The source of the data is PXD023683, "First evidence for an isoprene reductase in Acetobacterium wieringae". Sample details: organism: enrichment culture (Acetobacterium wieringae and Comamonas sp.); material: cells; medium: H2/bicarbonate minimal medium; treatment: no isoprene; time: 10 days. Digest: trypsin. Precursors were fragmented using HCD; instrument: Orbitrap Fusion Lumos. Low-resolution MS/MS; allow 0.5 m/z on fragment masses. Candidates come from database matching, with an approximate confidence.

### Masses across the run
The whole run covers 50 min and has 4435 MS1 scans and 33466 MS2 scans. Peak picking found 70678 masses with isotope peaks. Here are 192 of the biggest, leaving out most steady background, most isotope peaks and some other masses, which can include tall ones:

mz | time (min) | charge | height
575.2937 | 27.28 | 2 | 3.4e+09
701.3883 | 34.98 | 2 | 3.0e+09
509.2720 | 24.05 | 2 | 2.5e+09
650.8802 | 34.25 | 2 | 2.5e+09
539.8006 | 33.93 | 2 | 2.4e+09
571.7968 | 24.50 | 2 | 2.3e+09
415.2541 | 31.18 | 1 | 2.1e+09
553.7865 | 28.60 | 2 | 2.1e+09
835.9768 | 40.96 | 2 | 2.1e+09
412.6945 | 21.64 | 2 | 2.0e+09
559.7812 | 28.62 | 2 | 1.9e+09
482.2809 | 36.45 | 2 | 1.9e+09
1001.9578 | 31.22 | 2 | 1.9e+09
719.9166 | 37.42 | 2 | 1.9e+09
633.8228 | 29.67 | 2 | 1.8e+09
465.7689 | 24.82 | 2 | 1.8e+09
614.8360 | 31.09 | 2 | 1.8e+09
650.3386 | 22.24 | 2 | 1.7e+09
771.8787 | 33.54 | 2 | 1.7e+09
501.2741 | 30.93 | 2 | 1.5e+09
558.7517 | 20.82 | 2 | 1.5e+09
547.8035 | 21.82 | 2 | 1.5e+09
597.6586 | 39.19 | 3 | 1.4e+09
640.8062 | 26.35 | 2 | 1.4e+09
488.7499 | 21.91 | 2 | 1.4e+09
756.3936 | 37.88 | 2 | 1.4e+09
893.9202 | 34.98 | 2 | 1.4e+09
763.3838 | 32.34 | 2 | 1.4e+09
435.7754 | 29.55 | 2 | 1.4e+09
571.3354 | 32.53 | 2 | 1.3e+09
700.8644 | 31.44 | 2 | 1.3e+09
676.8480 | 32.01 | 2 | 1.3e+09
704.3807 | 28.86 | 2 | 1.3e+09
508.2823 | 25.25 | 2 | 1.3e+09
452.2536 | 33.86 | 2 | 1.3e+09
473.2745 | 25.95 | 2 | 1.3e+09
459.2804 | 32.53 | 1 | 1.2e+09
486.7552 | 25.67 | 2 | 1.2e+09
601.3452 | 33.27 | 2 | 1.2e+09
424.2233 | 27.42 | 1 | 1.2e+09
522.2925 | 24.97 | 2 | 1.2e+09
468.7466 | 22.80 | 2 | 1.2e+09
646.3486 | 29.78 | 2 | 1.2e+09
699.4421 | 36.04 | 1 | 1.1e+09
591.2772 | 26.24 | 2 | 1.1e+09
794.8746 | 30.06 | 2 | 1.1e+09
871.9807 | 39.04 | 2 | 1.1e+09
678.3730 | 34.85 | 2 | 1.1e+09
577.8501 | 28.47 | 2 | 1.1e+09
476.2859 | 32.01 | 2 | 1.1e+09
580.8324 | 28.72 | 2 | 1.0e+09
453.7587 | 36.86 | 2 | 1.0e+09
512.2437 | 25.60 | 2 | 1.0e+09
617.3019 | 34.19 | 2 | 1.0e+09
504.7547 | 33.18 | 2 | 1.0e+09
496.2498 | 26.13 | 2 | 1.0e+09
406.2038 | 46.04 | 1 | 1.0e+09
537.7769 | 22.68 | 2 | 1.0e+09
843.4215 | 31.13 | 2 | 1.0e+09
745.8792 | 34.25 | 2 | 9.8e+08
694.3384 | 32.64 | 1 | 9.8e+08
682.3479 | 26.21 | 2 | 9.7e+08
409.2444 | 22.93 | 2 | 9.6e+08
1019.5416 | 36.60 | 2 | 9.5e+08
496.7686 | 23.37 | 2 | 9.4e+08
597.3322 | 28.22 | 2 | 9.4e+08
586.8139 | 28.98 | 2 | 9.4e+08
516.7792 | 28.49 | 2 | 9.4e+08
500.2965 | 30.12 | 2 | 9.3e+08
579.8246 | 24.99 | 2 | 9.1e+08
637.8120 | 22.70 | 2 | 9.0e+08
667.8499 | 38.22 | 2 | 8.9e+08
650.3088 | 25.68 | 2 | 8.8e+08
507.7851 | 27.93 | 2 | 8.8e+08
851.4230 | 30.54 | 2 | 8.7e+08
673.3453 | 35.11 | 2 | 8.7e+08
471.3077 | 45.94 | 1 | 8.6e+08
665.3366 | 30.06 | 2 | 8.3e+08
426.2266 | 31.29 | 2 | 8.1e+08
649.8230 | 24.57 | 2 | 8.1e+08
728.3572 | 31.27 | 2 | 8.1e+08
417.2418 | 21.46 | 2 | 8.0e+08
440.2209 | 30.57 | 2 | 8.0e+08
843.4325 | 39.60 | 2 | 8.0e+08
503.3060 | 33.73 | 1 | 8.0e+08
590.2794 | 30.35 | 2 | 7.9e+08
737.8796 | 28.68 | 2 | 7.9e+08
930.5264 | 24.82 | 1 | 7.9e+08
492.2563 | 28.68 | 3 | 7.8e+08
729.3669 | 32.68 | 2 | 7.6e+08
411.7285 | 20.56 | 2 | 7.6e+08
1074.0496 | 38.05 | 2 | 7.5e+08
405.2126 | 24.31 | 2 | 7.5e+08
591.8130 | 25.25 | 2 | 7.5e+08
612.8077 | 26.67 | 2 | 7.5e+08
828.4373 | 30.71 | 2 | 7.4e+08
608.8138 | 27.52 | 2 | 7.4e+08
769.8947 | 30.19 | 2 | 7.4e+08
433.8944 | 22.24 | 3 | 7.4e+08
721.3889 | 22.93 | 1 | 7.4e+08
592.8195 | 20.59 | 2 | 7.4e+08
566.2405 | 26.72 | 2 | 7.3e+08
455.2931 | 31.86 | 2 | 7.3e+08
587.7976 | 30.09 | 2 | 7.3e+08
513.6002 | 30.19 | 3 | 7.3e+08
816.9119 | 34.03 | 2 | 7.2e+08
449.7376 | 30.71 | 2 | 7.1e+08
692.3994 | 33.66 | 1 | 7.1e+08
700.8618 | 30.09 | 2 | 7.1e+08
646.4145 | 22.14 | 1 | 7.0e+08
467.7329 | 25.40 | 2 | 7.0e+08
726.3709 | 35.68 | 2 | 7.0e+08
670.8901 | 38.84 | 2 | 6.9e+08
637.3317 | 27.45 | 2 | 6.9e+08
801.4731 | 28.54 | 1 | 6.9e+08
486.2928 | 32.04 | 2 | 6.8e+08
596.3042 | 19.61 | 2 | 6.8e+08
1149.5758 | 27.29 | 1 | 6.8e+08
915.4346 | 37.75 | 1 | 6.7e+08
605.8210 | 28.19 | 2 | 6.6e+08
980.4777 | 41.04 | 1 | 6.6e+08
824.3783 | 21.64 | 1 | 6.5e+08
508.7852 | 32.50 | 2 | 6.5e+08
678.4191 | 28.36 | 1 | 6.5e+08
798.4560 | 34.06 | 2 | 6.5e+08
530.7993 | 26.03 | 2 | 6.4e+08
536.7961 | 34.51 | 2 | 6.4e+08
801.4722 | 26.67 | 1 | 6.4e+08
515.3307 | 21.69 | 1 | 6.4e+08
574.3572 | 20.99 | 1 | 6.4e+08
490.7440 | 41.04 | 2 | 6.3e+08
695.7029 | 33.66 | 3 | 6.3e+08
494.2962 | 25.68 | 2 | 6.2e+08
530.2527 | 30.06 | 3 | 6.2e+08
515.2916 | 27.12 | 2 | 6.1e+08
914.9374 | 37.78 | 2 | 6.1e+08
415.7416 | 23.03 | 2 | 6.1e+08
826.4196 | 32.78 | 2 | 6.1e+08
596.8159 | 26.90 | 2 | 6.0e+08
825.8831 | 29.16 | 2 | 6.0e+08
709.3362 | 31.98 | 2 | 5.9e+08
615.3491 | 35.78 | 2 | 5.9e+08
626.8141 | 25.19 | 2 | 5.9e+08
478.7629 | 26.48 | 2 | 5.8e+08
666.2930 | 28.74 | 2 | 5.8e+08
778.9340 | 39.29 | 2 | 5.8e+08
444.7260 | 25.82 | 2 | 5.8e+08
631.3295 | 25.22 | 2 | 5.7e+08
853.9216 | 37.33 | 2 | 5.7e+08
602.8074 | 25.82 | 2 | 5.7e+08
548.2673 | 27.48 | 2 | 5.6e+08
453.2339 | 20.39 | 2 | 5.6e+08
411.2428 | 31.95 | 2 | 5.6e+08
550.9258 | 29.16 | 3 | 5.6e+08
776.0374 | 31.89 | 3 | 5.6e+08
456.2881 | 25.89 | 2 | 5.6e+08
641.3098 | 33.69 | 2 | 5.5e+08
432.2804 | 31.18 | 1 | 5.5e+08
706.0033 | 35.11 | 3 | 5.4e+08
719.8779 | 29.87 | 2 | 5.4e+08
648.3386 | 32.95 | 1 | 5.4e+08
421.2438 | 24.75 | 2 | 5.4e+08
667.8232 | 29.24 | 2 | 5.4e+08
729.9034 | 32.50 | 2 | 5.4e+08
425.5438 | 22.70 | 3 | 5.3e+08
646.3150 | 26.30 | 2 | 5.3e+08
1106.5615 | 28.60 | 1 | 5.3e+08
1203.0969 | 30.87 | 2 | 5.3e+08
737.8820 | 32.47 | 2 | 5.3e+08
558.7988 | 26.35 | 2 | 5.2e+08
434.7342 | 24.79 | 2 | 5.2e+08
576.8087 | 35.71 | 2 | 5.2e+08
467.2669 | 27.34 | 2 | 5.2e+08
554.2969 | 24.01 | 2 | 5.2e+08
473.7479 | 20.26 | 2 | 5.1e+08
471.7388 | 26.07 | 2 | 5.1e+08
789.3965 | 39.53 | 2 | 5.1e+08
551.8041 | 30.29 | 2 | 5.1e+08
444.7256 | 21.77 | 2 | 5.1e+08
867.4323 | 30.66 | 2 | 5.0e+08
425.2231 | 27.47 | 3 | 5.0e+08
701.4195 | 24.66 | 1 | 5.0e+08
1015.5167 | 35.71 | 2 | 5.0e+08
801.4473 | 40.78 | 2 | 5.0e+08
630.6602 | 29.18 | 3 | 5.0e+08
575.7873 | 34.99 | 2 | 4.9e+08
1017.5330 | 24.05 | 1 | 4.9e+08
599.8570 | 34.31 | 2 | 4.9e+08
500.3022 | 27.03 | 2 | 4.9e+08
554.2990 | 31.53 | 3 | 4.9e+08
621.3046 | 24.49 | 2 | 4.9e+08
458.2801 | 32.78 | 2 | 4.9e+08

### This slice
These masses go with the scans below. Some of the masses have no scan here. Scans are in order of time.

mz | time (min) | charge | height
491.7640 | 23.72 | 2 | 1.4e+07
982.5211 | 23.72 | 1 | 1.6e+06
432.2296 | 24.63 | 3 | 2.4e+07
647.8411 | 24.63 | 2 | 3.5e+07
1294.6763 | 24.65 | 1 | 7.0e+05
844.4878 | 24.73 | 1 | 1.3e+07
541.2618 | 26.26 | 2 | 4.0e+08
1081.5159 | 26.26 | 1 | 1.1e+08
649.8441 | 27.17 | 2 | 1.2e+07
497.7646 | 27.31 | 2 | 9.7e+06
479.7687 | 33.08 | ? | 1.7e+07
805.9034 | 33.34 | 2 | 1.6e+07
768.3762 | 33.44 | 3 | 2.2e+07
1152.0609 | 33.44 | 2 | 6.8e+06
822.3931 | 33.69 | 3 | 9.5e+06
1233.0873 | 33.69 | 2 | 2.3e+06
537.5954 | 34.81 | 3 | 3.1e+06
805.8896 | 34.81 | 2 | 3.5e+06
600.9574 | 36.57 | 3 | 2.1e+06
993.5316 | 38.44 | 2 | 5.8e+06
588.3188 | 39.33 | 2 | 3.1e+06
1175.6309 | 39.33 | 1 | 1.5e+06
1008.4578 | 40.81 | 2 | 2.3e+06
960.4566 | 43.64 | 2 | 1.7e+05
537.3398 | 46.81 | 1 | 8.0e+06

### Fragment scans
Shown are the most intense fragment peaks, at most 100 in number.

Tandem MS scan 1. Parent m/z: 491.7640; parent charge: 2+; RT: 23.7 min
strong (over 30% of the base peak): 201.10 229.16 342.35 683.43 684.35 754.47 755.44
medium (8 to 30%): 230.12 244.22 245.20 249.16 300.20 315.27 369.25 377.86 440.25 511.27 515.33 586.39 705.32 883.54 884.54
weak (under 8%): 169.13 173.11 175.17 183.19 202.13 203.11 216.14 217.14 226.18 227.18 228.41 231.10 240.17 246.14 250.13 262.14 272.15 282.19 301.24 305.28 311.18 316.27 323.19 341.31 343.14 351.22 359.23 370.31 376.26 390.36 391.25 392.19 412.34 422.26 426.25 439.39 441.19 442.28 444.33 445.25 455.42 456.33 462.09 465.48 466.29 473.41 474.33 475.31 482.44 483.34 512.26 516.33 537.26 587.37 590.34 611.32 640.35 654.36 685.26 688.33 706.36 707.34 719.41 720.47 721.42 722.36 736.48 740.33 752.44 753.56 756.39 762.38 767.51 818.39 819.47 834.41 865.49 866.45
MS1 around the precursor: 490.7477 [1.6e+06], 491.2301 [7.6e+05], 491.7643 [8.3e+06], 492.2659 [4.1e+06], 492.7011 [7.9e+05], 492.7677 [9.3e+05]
Top hit: VEAPAAEAPK
Conf.: 99%
Alternative assignments: none found
What each peak is:
683.43  y7
229.16  b2
754.47  y8
342.35  y7^2+
201.10  a2
684.35  y7 isotope
755.44  y8 isotope
883.54  y9
586.39  y6
244.22  y2
377.86  y8^2+
300.20  b3
515.33  y5
315.27  y3
249.16  y5-18^2+
884.54  y9 isotope
369.25  a4
587.37  y6 isotope
444.33  y4
865.49  y9-18
226.18  y2-18
516.33  y5 isotope
426.25  y4-18
736.48  y8-18
445.25  y4 isotope
282.19  b3-18

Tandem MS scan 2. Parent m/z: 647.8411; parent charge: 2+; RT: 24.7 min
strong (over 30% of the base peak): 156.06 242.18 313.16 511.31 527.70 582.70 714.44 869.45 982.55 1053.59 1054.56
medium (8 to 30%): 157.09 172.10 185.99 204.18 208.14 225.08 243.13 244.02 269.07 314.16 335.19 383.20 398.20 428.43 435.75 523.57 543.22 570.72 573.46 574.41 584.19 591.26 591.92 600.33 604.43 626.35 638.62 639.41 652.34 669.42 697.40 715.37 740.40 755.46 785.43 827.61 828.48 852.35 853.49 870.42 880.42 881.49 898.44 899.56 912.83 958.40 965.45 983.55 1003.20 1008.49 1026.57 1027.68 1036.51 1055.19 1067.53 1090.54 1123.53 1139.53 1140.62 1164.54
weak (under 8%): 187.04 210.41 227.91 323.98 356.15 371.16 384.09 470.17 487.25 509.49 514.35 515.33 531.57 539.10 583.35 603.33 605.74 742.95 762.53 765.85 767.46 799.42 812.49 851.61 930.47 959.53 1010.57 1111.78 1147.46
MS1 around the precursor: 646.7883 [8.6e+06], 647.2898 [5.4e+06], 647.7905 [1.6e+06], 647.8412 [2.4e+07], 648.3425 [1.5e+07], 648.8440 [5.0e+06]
Top hit: LQAINEDKNIH
Conf.: 99%
Alternative assignments: none found
What each peak is:
1053.59  y9
242.18  b2
869.45  y7
313.16  b3
156.06  y1
982.55  y8
1054.56  y9 isotope
527.70  y9^2+
511.31  y4
1026.57  b9
983.55  y8 isotope
870.42  y7 isotope
225.08  b2-17
755.46  y6
1036.51  y9-17
626.35  y5
1027.68  b9 isotope
1008.49  b9-18
269.07  y2
383.20  y3
965.45  y8-17
669.42  b6
652.34  b6-17
767.46  b7-17

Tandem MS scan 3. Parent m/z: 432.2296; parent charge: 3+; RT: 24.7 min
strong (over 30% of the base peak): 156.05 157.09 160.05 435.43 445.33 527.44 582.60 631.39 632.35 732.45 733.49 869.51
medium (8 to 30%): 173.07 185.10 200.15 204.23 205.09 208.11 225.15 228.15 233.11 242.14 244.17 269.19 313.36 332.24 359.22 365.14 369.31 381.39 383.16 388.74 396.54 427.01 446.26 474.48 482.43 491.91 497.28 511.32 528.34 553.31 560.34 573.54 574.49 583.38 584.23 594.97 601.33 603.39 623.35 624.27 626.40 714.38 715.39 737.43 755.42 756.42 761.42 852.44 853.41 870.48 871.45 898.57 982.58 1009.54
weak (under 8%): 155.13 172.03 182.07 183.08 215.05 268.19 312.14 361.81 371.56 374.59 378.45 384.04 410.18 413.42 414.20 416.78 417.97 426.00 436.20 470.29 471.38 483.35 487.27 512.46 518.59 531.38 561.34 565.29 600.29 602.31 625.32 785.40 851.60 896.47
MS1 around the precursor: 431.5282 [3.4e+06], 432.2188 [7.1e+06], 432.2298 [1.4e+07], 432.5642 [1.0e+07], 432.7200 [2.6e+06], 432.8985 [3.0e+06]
Same neutral mass as scan 2, at another charge and at about the same time. The peaks in common include that scan's y2, y3, y4, y5, y6, y7, y8 and y9^2+.
Top hit: LQAINEDKNIH
Conf.: 99%
Alternative assignments: none found
What each peak is:
156.05  y1
435.43  y7^2+
869.51  y7
527.44  y9^2+
626.40  y5
870.48  y7 isotope
491.91  y8^2+
755.42  y6
313.36  b3
242.14  b2
383.16  y3
269.19  y2
511.32  y4
756.42  y6 isotope
225.15  b2-17
982.58  y8
378.45  y6^2+
512.46  y4 isotope

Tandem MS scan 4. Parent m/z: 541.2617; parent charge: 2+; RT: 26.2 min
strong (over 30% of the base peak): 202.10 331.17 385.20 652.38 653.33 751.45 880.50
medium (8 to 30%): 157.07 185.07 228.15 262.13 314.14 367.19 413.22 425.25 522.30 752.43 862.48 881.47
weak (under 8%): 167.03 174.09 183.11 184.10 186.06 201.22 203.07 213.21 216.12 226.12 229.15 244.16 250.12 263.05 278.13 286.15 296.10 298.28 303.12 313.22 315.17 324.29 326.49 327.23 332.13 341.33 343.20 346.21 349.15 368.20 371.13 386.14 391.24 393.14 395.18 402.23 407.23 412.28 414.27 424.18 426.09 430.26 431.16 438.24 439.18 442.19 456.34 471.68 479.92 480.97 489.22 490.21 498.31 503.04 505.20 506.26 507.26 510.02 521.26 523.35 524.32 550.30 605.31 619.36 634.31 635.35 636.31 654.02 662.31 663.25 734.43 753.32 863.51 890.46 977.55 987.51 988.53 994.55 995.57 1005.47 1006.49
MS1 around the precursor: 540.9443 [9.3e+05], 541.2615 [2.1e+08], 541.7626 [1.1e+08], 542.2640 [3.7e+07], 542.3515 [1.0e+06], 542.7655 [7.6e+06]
Top hit: SNEVLNYDK
Conf.: 99%
Alternative assignments: none found
What each peak is:
652.38  y5
751.45  y6
880.50  y7
202.10  b2
653.33  y5 isotope
331.17  b3
881.47  y7 isotope
425.25  y3
314.14  b3-17
367.19  y6-18^2+
752.43  y6 isotope
262.13  y2
185.07  b2-17
522.30  y4-17
862.48  y7-18
413.22  b4-17
244.16  y2-18
174.09  a2
426.09  y3 isotope
635.35  y5-17
430.26  b4
734.43  y6-17
523.35  y4-17 isotope
313.22  b3-18
994.55  y8
636.31  y5-17 isotope
414.27  b4-17 isotope
303.12  a3
402.23  a4
431.16  b4 isotope
995.57  y8 isotope

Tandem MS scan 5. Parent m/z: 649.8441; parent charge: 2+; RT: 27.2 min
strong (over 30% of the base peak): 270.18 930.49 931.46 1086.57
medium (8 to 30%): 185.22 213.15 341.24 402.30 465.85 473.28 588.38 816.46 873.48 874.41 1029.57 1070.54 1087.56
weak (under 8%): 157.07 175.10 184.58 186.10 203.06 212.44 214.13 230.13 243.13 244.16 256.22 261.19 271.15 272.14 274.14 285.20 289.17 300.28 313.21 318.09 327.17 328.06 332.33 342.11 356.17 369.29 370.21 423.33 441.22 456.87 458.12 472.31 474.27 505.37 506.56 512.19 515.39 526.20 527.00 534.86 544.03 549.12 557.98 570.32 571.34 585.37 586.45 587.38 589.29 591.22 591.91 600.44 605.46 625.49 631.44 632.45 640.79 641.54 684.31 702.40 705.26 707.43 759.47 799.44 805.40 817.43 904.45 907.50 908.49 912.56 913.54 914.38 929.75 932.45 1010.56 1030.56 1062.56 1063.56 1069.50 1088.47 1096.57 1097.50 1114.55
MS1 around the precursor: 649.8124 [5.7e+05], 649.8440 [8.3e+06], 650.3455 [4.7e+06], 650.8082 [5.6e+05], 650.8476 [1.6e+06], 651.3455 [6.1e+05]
Top hit: VIGVGGGGNN[Deamidated]AINR
Conf.: 75%
Alternative assignments: VIGVGGGGN[Deamidated]NAINR (confidence 20%)
What each peak is (best match):
930.49  y10
1086.57  y12
931.46  y10 isotope
270.18  b3
185.22  a2
1087.56  y12 isotope
473.28  y4
873.48  y9
213.15  b2
816.46  y8
588.38  y5
465.85  y10^2+
1029.57  y11
874.41  y9 isotope
341.24  a4
402.30  y3
175.10  y1
759.47  y7
474.27  y4 isotope
913.54  y10-17
817.43  y8 isotope
702.40  y6
1096.57  a13
289.17  y2
589.29  y5 isotope
369.29  b4
1069.50  y12-17
914.38  y10-17 isotope
799.44  y8-17
1030.56  y11 isotope
1010.56  b12

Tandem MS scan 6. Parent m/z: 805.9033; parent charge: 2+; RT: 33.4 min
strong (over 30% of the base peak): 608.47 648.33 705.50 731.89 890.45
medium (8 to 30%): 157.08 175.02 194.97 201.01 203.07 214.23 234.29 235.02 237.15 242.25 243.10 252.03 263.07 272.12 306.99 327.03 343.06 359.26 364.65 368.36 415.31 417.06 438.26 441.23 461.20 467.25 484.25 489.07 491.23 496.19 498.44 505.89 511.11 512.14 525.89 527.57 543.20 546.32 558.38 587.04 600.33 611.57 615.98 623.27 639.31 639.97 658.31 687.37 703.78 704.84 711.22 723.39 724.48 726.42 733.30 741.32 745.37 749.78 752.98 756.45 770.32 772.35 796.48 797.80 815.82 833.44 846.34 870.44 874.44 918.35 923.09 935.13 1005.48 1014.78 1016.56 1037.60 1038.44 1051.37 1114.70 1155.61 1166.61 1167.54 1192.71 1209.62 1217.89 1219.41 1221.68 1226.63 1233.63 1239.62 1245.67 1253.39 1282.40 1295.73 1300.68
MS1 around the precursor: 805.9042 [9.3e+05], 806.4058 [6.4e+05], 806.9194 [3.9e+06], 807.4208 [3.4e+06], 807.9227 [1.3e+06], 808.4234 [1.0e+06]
Top hit: MALEEFGKPFGTQR
Conf.: 99%
Alternative assignments: none found
What each peak is:
705.50  y6
890.45  y8
648.33  y11^2+
608.47  y5
203.07  b2
1166.61  y10
833.44  y7
1037.60  y9
1295.73  y11
157.08  y1-18
687.37  y6-18
1167.54  y10 isotope
461.20  y4
175.02  a2 or y1

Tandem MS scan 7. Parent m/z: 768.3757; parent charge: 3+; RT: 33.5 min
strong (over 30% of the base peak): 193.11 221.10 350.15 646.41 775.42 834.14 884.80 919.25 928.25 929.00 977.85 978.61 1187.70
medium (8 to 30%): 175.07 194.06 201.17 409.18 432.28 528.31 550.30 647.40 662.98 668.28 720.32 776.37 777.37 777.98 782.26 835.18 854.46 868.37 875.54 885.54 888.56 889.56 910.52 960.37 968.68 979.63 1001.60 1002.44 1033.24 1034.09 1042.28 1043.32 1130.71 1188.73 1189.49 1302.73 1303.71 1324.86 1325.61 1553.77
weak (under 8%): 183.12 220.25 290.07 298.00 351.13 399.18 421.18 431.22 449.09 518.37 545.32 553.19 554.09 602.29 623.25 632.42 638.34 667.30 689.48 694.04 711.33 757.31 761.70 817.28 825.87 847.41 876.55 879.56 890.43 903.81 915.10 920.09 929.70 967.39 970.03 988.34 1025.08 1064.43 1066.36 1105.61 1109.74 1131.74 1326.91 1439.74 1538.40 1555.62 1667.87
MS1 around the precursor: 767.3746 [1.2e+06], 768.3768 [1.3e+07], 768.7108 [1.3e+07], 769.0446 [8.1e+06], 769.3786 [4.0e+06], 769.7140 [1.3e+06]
Top hit: GYEVSTINDHGEIIETLQER
Conf.: 99%
Alternative assignments: none found
What each peak is:
193.11  a2
977.85  y17^2+
928.25  y16^2+
221.10  b2
1187.70  y10
775.42  y6
884.80  y15^2+
350.15  b3
646.41  y5
834.14  y14^2+
888.56  y7
1033.24  y18-18^2+
1188.73  y10 isotope
1001.60  y8
1042.28  y18^2+
1553.77  y13
647.40  y5 isotope
875.54  y15-18^2+
1130.71  y9
777.37  y13^2+
1002.44  y8 isotope
662.98  y11^2+
1324.86  y11
889.56  y7 isotope
432.28  y3
528.31  y4-17
175.07  y1
776.37  y6 isotope
968.68  y17-18^2+
1302.73  b12
720.32  y12^2+
1303.71  b12 isotope
351.13  b3 isotope
449.09  b4
545.32  y4
1439.74  y12
1131.74  y9 isotope
431.22  b4-18
847.41  b8-17

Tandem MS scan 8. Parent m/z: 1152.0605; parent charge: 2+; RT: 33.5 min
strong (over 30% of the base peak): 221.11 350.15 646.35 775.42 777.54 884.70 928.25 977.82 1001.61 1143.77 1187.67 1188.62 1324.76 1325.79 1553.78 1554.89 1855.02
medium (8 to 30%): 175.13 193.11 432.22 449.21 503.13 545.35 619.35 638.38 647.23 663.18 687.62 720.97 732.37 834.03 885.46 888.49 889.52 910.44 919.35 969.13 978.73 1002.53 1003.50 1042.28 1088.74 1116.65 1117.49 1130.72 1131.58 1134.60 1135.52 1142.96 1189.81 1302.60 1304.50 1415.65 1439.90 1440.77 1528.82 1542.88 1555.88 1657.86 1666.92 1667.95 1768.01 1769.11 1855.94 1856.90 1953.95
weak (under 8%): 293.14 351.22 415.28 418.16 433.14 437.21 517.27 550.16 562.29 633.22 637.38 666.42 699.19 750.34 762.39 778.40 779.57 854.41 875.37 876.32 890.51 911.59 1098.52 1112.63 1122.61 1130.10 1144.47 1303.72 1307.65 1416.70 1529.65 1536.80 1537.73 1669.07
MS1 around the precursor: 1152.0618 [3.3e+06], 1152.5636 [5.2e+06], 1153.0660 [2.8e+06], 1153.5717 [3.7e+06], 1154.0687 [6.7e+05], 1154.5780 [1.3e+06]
Same neutral mass as scan 7, in a different charge state and at about the same time. Shared peaks include scan 7's y12, y13, y13^2+, y14^2+, y15^2+, y16^2+, y17^2+ and y18^2+.
Top hit: GYEVSTINDHGEIIETLQER
Conf.: 99%
Alternative assignments: none found
What each peak is:
1553.78  y13
1187.67  y10
1324.76  y11
1554.89  y13 isotope
928.25  y16^2+
977.82  y17^2+
1855.02  y16
1188.62  y10 isotope
1325.79  y11 isotope
350.15  b3
775.42  y6
1001.61  y8
646.35  y5
884.70  y15^2+
221.11  b2
777.54  y13^2+
1130.72  y9
888.49  y7
663.18  y11^2+
1439.90  y12
1440.77  y12 isotope
1042.28  y18^2+
1666.92  y14
1667.95  y14 isotope
1142.96  precursor-18^2+
1855.94  y16 isotope
834.03  y14^2+
1657.86  b15
1002.53  y8 isotope
193.11  a2
1302.60  b12
449.21  b4
1116.65  b10
1131.58  y9 isotope
889.52  y7 isotope
1768.01  y15
432.22  y3
1528.82  b14
647.23  y5 isotope
1117.49  b10 isotope
619.35  b6-18
1415.65  b13
545.35  y4
175.13  y1
732.37  b7-18
1953.95  y17
351.22  b3 isotope
1536.80  y13-17
1307.65  y11-17
1098.52  b10-18
415.28  y3-17
1529.65  b14 isotope
1112.63  y9-18
750.34  b7
1416.70  b13 isotope
1537.73  y13-17 isotope
1303.72  b12 isotope
637.38  b6

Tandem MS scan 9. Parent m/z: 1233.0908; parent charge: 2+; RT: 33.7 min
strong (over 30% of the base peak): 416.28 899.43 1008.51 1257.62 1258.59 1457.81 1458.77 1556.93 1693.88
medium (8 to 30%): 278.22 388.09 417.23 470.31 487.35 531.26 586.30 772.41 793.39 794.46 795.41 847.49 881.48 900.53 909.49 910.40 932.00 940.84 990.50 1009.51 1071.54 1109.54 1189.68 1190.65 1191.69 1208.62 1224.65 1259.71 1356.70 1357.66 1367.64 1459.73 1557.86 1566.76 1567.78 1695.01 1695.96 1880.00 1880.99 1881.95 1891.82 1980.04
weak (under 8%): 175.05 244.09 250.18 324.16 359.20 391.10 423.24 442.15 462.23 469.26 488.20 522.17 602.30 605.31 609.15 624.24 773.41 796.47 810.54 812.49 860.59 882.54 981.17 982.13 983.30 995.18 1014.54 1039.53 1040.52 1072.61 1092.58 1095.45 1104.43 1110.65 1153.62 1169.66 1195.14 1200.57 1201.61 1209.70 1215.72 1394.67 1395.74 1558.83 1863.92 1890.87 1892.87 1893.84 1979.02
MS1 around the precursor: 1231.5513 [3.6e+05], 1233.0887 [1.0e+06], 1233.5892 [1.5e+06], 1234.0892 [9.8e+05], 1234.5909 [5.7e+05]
Top hit: GSNEVVWHVTVGEGDSPIADGPSR
Conf.: 99%
Alternative assignments: none found
What each peak is:
416.28  y4
1457.81  y15
899.43  y9
1257.62  y13
1458.77  y15 isotope
1693.88  y17
1258.59  y13 isotope
1556.93  y16
1008.51  b9
909.49  b8
1695.01  y17 isotope
1557.86  y16 isotope
1880.99  y18 isotope
1009.51  b9 isotope
900.53  y9 isotope
940.84  y18^2+
487.35  b5
1880.00  y18
1356.70  y14
1357.66  y14 isotope
586.30  b6
910.40  b8 isotope
795.41  y8-17
1190.65  b11-18
1071.54  y11
470.31  b5-17
881.48  a8 or y9-18
417.23  y4 isotope
1109.54  b10
990.50  b9-18
1208.62  b11
1566.76  b15
847.49  y17^2+
772.41  b7
388.09  b4
531.26  y5
1072.61  y11 isotope
981.17  y19-18^2+
1039.53  y20^2+
812.49  y8
1394.67  b13
1979.02  y19
469.26  b5-18
602.30  y6
1209.70  b11 isotope
1200.57  y12
1863.92  b18
1110.65  b10 isotope
175.05  y1
773.41  b7 isotope
488.20  b5 isotope
796.47  y8-17 isotope
1092.58  b10-17
1014.54  y10
359.20  y3

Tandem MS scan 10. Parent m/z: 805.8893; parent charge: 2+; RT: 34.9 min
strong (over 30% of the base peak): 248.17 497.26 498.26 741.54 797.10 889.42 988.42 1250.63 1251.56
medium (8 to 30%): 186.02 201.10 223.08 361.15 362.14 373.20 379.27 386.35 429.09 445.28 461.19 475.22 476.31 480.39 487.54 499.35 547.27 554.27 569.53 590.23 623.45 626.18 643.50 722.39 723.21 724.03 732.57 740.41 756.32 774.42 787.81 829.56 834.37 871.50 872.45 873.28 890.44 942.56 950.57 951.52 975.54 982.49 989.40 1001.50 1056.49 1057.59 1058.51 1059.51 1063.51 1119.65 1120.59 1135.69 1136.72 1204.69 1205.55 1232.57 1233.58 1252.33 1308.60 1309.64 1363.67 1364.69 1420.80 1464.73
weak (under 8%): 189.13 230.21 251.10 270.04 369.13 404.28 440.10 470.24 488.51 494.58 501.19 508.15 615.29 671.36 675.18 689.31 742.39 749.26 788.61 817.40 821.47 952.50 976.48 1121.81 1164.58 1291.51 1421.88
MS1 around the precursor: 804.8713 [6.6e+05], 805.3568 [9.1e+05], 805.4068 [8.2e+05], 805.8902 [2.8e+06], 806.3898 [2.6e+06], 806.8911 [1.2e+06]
Top hit: EVREEMDVFDLTK
Conf.: 99%
Alternative assignments: none found
What each peak is:
1250.63  b10
1251.56  b10 isotope
889.42  b7
797.10  precursor-18^2+
497.26  b4-17
248.17  y2
741.54  y12^2+
988.42  b8
1232.57  b10-18
871.50  b7-18
1135.69  b9
1363.67  b11
476.31  y4
890.44  b7 isotope
989.40  b8 isotope
1464.73  b12
361.15  y3
872.45  b7-18 isotope
623.45  y5
201.10  a2
722.39  y6
774.42  b6
1136.72  b9 isotope
756.32  b6-18
230.21  y2-18
615.29  a5

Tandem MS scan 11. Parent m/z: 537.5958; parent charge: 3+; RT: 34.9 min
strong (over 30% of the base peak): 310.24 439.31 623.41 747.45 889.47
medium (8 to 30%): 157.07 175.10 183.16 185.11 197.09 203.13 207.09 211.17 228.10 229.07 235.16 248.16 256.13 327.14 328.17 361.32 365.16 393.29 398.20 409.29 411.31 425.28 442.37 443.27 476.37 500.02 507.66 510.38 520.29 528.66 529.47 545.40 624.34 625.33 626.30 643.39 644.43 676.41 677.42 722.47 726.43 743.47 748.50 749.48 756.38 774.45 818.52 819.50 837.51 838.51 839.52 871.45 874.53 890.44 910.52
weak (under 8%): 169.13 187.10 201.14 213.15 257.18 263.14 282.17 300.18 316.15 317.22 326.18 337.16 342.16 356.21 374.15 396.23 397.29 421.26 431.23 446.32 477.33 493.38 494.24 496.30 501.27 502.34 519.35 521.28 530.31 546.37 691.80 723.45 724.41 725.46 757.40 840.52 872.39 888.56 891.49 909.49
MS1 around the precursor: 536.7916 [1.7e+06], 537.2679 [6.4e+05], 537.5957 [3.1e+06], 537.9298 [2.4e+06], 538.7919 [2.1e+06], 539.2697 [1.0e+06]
The same neutral mass as scan 10, in a different charge state and at about the same time. Recurring here: that scan's b6, b7, y2, y3, y4, y5 and y6.
Top hit: EVREEMDVFDLTK
Conf.: 99%
Alternative assignments: none found
What each peak is:
889.47  b7
623.41  y5
625.33  b5-18
211.17  b2-18
890.44  b7 isotope
871.45  b7-18
476.37  y4
837.51  y7
643.39  b5
624.34  y5 isotope
774.45  b6
361.32  y3
722.47  y6
248.16  y2
756.38  b6-18
201.14  a2
496.30  b4-18
477.33  y4 isotope
723.45  y6 isotope

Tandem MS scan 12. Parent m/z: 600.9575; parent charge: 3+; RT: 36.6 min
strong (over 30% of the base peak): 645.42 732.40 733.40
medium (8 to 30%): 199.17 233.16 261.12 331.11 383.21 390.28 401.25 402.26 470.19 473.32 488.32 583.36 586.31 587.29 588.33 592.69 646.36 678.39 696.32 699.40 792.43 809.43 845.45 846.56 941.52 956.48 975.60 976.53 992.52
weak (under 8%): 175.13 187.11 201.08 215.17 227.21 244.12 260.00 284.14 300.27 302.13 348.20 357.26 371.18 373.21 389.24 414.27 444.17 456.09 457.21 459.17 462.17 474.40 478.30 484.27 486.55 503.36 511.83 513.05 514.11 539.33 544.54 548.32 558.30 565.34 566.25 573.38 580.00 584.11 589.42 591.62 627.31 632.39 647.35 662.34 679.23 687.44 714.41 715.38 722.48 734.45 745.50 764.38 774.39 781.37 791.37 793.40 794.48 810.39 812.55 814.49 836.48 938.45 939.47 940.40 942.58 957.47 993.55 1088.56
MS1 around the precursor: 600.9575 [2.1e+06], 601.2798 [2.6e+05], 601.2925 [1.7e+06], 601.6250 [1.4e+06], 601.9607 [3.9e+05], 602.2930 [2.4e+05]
Top hit: FSNESMIFISGDAGAVR
Conf.: 99%
Alternative assignments: none found
What each peak is:
732.40  y8
645.42  y7
733.40  y8 isotope
473.32  y5
845.45  y9
402.26  y4
809.43  b7
588.33  y6
792.43  b7-17
956.48  b8
696.32  b6
646.36  y7 isotope
992.52  y10
331.11  b3-18
474.40  y5 isotope
478.30  b4
957.47  b8 isotope
993.55  y10 isotope
175.13  y1
791.37  b7-18
662.34  y13^2+
938.45  b8-18
810.39  b7 isotope
627.31  y7-18
793.40  b7-17 isotope
565.34  b5
589.42  y6 isotope

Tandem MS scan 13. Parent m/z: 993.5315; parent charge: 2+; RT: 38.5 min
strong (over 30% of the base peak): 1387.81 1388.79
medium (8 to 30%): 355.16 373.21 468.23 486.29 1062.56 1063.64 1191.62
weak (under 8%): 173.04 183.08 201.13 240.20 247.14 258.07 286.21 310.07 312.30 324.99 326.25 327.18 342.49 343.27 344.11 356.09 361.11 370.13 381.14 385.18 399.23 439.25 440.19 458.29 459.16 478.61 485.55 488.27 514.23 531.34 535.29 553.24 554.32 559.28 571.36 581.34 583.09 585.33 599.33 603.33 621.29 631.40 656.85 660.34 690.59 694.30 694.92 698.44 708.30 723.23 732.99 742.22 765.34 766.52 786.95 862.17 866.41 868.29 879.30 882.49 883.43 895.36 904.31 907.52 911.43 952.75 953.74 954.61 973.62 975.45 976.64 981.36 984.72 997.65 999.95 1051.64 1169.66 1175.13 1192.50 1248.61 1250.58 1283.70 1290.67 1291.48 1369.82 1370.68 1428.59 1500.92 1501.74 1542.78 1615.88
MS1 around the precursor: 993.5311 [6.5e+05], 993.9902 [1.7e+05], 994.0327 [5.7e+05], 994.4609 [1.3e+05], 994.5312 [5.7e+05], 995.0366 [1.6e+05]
Top hit: LSGIDIPVEPVTSEQFVR
Conf.: 98%
Alternative assignments: none found
What each peak is:
1387.81  y12
1388.79  y12 isotope
1062.56  y9
1063.64  y9 isotope
486.29  b5
468.23  b5-18
1191.62  y10
765.34  y6
1615.88  y14
866.41  y7
581.34  b6-18
599.33  b6
343.27  a4
1370.68  y12-17
571.36  a6
183.08  b2-18
1192.50  y10 isotope
531.34  y4-18
240.20  b3-18
201.13  b2
258.07  b3
660.34  y5-18
766.52  y6 isotope
173.04  a2
458.29  a5

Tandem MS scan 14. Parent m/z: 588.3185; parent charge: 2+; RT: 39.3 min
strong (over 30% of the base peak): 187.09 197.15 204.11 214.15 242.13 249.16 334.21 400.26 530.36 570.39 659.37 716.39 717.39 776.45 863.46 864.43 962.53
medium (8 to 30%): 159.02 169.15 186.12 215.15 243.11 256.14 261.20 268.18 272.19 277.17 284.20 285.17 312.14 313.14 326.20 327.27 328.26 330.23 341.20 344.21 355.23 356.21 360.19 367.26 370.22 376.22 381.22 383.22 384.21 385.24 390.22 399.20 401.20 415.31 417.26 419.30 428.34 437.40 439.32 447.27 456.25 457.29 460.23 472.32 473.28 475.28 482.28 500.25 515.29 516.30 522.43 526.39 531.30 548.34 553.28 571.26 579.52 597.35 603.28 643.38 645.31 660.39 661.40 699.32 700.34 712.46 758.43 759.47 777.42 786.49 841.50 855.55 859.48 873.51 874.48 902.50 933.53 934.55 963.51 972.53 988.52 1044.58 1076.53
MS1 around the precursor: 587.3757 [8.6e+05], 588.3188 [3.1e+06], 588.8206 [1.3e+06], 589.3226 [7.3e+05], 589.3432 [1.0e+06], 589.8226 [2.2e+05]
Top hit: YLGITIDPVAN
Conf.: 99%
Alternative assignments: none found
What each peak is:
204.11  y2
776.45  b7
187.09  y2-17
530.36  b5-18
334.21  b3
249.16  a2
400.26  y4
186.12  y2-18
383.22  y4-17
277.17  b2
419.30  a4
777.42  b7 isotope
758.43  b7-18
447.27  b4
548.34  b5
515.29  y5
873.51  b8
643.38  b6-18
531.30  b5-18 isotope
972.53  b9
661.40  b6
759.47  b7-18 isotope
401.20  y4 isotope
579.52  precursor-18^2+
874.48  b8 isotope

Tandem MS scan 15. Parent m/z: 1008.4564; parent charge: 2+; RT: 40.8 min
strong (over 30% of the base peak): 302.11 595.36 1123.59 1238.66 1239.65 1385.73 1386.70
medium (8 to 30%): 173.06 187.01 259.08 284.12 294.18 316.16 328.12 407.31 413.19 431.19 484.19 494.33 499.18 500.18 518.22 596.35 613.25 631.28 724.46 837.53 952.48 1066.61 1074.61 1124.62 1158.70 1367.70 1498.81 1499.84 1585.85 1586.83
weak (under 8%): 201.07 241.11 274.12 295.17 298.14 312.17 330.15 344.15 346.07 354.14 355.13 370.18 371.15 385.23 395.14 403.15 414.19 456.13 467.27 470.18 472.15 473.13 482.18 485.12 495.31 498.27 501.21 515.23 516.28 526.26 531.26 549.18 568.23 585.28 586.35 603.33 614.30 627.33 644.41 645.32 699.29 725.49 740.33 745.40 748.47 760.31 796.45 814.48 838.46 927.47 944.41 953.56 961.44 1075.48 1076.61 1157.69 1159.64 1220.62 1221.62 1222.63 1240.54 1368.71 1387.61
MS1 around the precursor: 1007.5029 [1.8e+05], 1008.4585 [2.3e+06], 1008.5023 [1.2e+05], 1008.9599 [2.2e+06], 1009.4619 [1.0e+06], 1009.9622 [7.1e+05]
Top hit: DGEESLFDGNDLETSIFK
Conf.: 99%
Alternative assignments: none found
What each peak is:
1385.73  y12
1238.66  y11
1386.70  y12 isotope
1123.59  y10
1239.65  y11 isotope
595.36  y5
302.11  b3
1498.81  y13
1124.62  y10 isotope
1585.85  y14
500.18  b5-18
294.18  y2
494.33  y4
613.25  b6-18
724.46  y6
1499.84  y13 isotope
1586.83  y14 isotope
837.53  y7
431.19  b4
952.48  y8
518.22  b5
173.06  b2
413.19  b4-18
284.12  b3-18
596.35  y5 isotope
1367.70  y12-18
1066.61  y9
631.28  b6
407.31  y3
725.49  y6 isotope
1221.62  y11-17
403.15  a4
838.46  y7 isotope
274.12  a3
603.33  a6
953.56  y8 isotope
760.31  b7-18
495.31  y4 isotope
1220.62  y11-18
1222.63  y11-17 isotope

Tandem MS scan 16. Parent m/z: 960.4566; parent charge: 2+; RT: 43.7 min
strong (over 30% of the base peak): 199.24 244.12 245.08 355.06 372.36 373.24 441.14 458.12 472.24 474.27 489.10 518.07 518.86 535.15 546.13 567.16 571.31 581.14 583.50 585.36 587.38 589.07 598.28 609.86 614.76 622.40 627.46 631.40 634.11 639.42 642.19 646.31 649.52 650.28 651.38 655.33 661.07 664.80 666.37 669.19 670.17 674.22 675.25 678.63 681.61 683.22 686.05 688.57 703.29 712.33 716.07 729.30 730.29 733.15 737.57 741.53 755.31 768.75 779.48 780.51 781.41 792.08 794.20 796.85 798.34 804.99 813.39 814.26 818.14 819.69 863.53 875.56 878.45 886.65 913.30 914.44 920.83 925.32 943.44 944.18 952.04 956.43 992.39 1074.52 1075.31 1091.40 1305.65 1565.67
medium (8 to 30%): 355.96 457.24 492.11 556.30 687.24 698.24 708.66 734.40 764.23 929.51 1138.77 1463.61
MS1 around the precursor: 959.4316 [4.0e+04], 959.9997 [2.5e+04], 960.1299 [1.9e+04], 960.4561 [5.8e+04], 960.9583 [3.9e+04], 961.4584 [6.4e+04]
Top hit: QDQYDPMNVEDQVLIL
Conf.: 90%
Alternative assignments: none found
What each peak is:
878.45  b7
650.28  b5
372.36  b3
992.39  b8
729.30  b6-18
585.36  y5
535.15  b4
245.08  y2
1091.40  b9
244.12  b2
1463.61  b12
457.24  y4

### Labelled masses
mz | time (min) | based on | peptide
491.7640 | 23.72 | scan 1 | VEAPAAEAPK
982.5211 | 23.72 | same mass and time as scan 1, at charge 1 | VEAPAAEAPK
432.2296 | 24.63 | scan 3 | LQAINEDKNIH
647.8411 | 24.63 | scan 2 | LQAINEDKNIH
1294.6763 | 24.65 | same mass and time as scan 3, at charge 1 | LQAINEDKNIH
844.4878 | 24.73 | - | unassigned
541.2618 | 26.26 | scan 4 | SNEVLNYDK
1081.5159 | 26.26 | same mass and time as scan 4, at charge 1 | SNEVLNYDK
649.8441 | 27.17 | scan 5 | VIGVGGGGNN[Deamidated]AINR (site uncertain)
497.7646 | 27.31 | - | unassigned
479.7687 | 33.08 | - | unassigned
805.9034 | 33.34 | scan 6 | MALEEFGKPFGTQR
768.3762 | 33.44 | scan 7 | GYEVSTINDHGEIIETLQER
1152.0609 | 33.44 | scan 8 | GYEVSTINDHGEIIETLQER
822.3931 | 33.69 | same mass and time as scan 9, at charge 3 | GSNEVVWHVTVGEGDSPIADGPSR
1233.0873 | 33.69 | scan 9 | GSNEVVWHVTVGEGDSPIADGPSR
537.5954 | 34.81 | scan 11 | EVREEMDVFDLTK
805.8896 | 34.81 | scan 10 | EVREEMDVFDLTK
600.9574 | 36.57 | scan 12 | FSNESMIFISGDAGAVR
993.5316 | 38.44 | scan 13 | LSGIDIPVEPVTSEQFVR
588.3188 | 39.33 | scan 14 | YLGITIDPVAN
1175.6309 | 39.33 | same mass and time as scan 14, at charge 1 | YLGITIDPVAN
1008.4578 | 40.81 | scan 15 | DGEESLFDGNDLETSIFK
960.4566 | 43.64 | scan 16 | QDQYDPMNVEDQVLIL
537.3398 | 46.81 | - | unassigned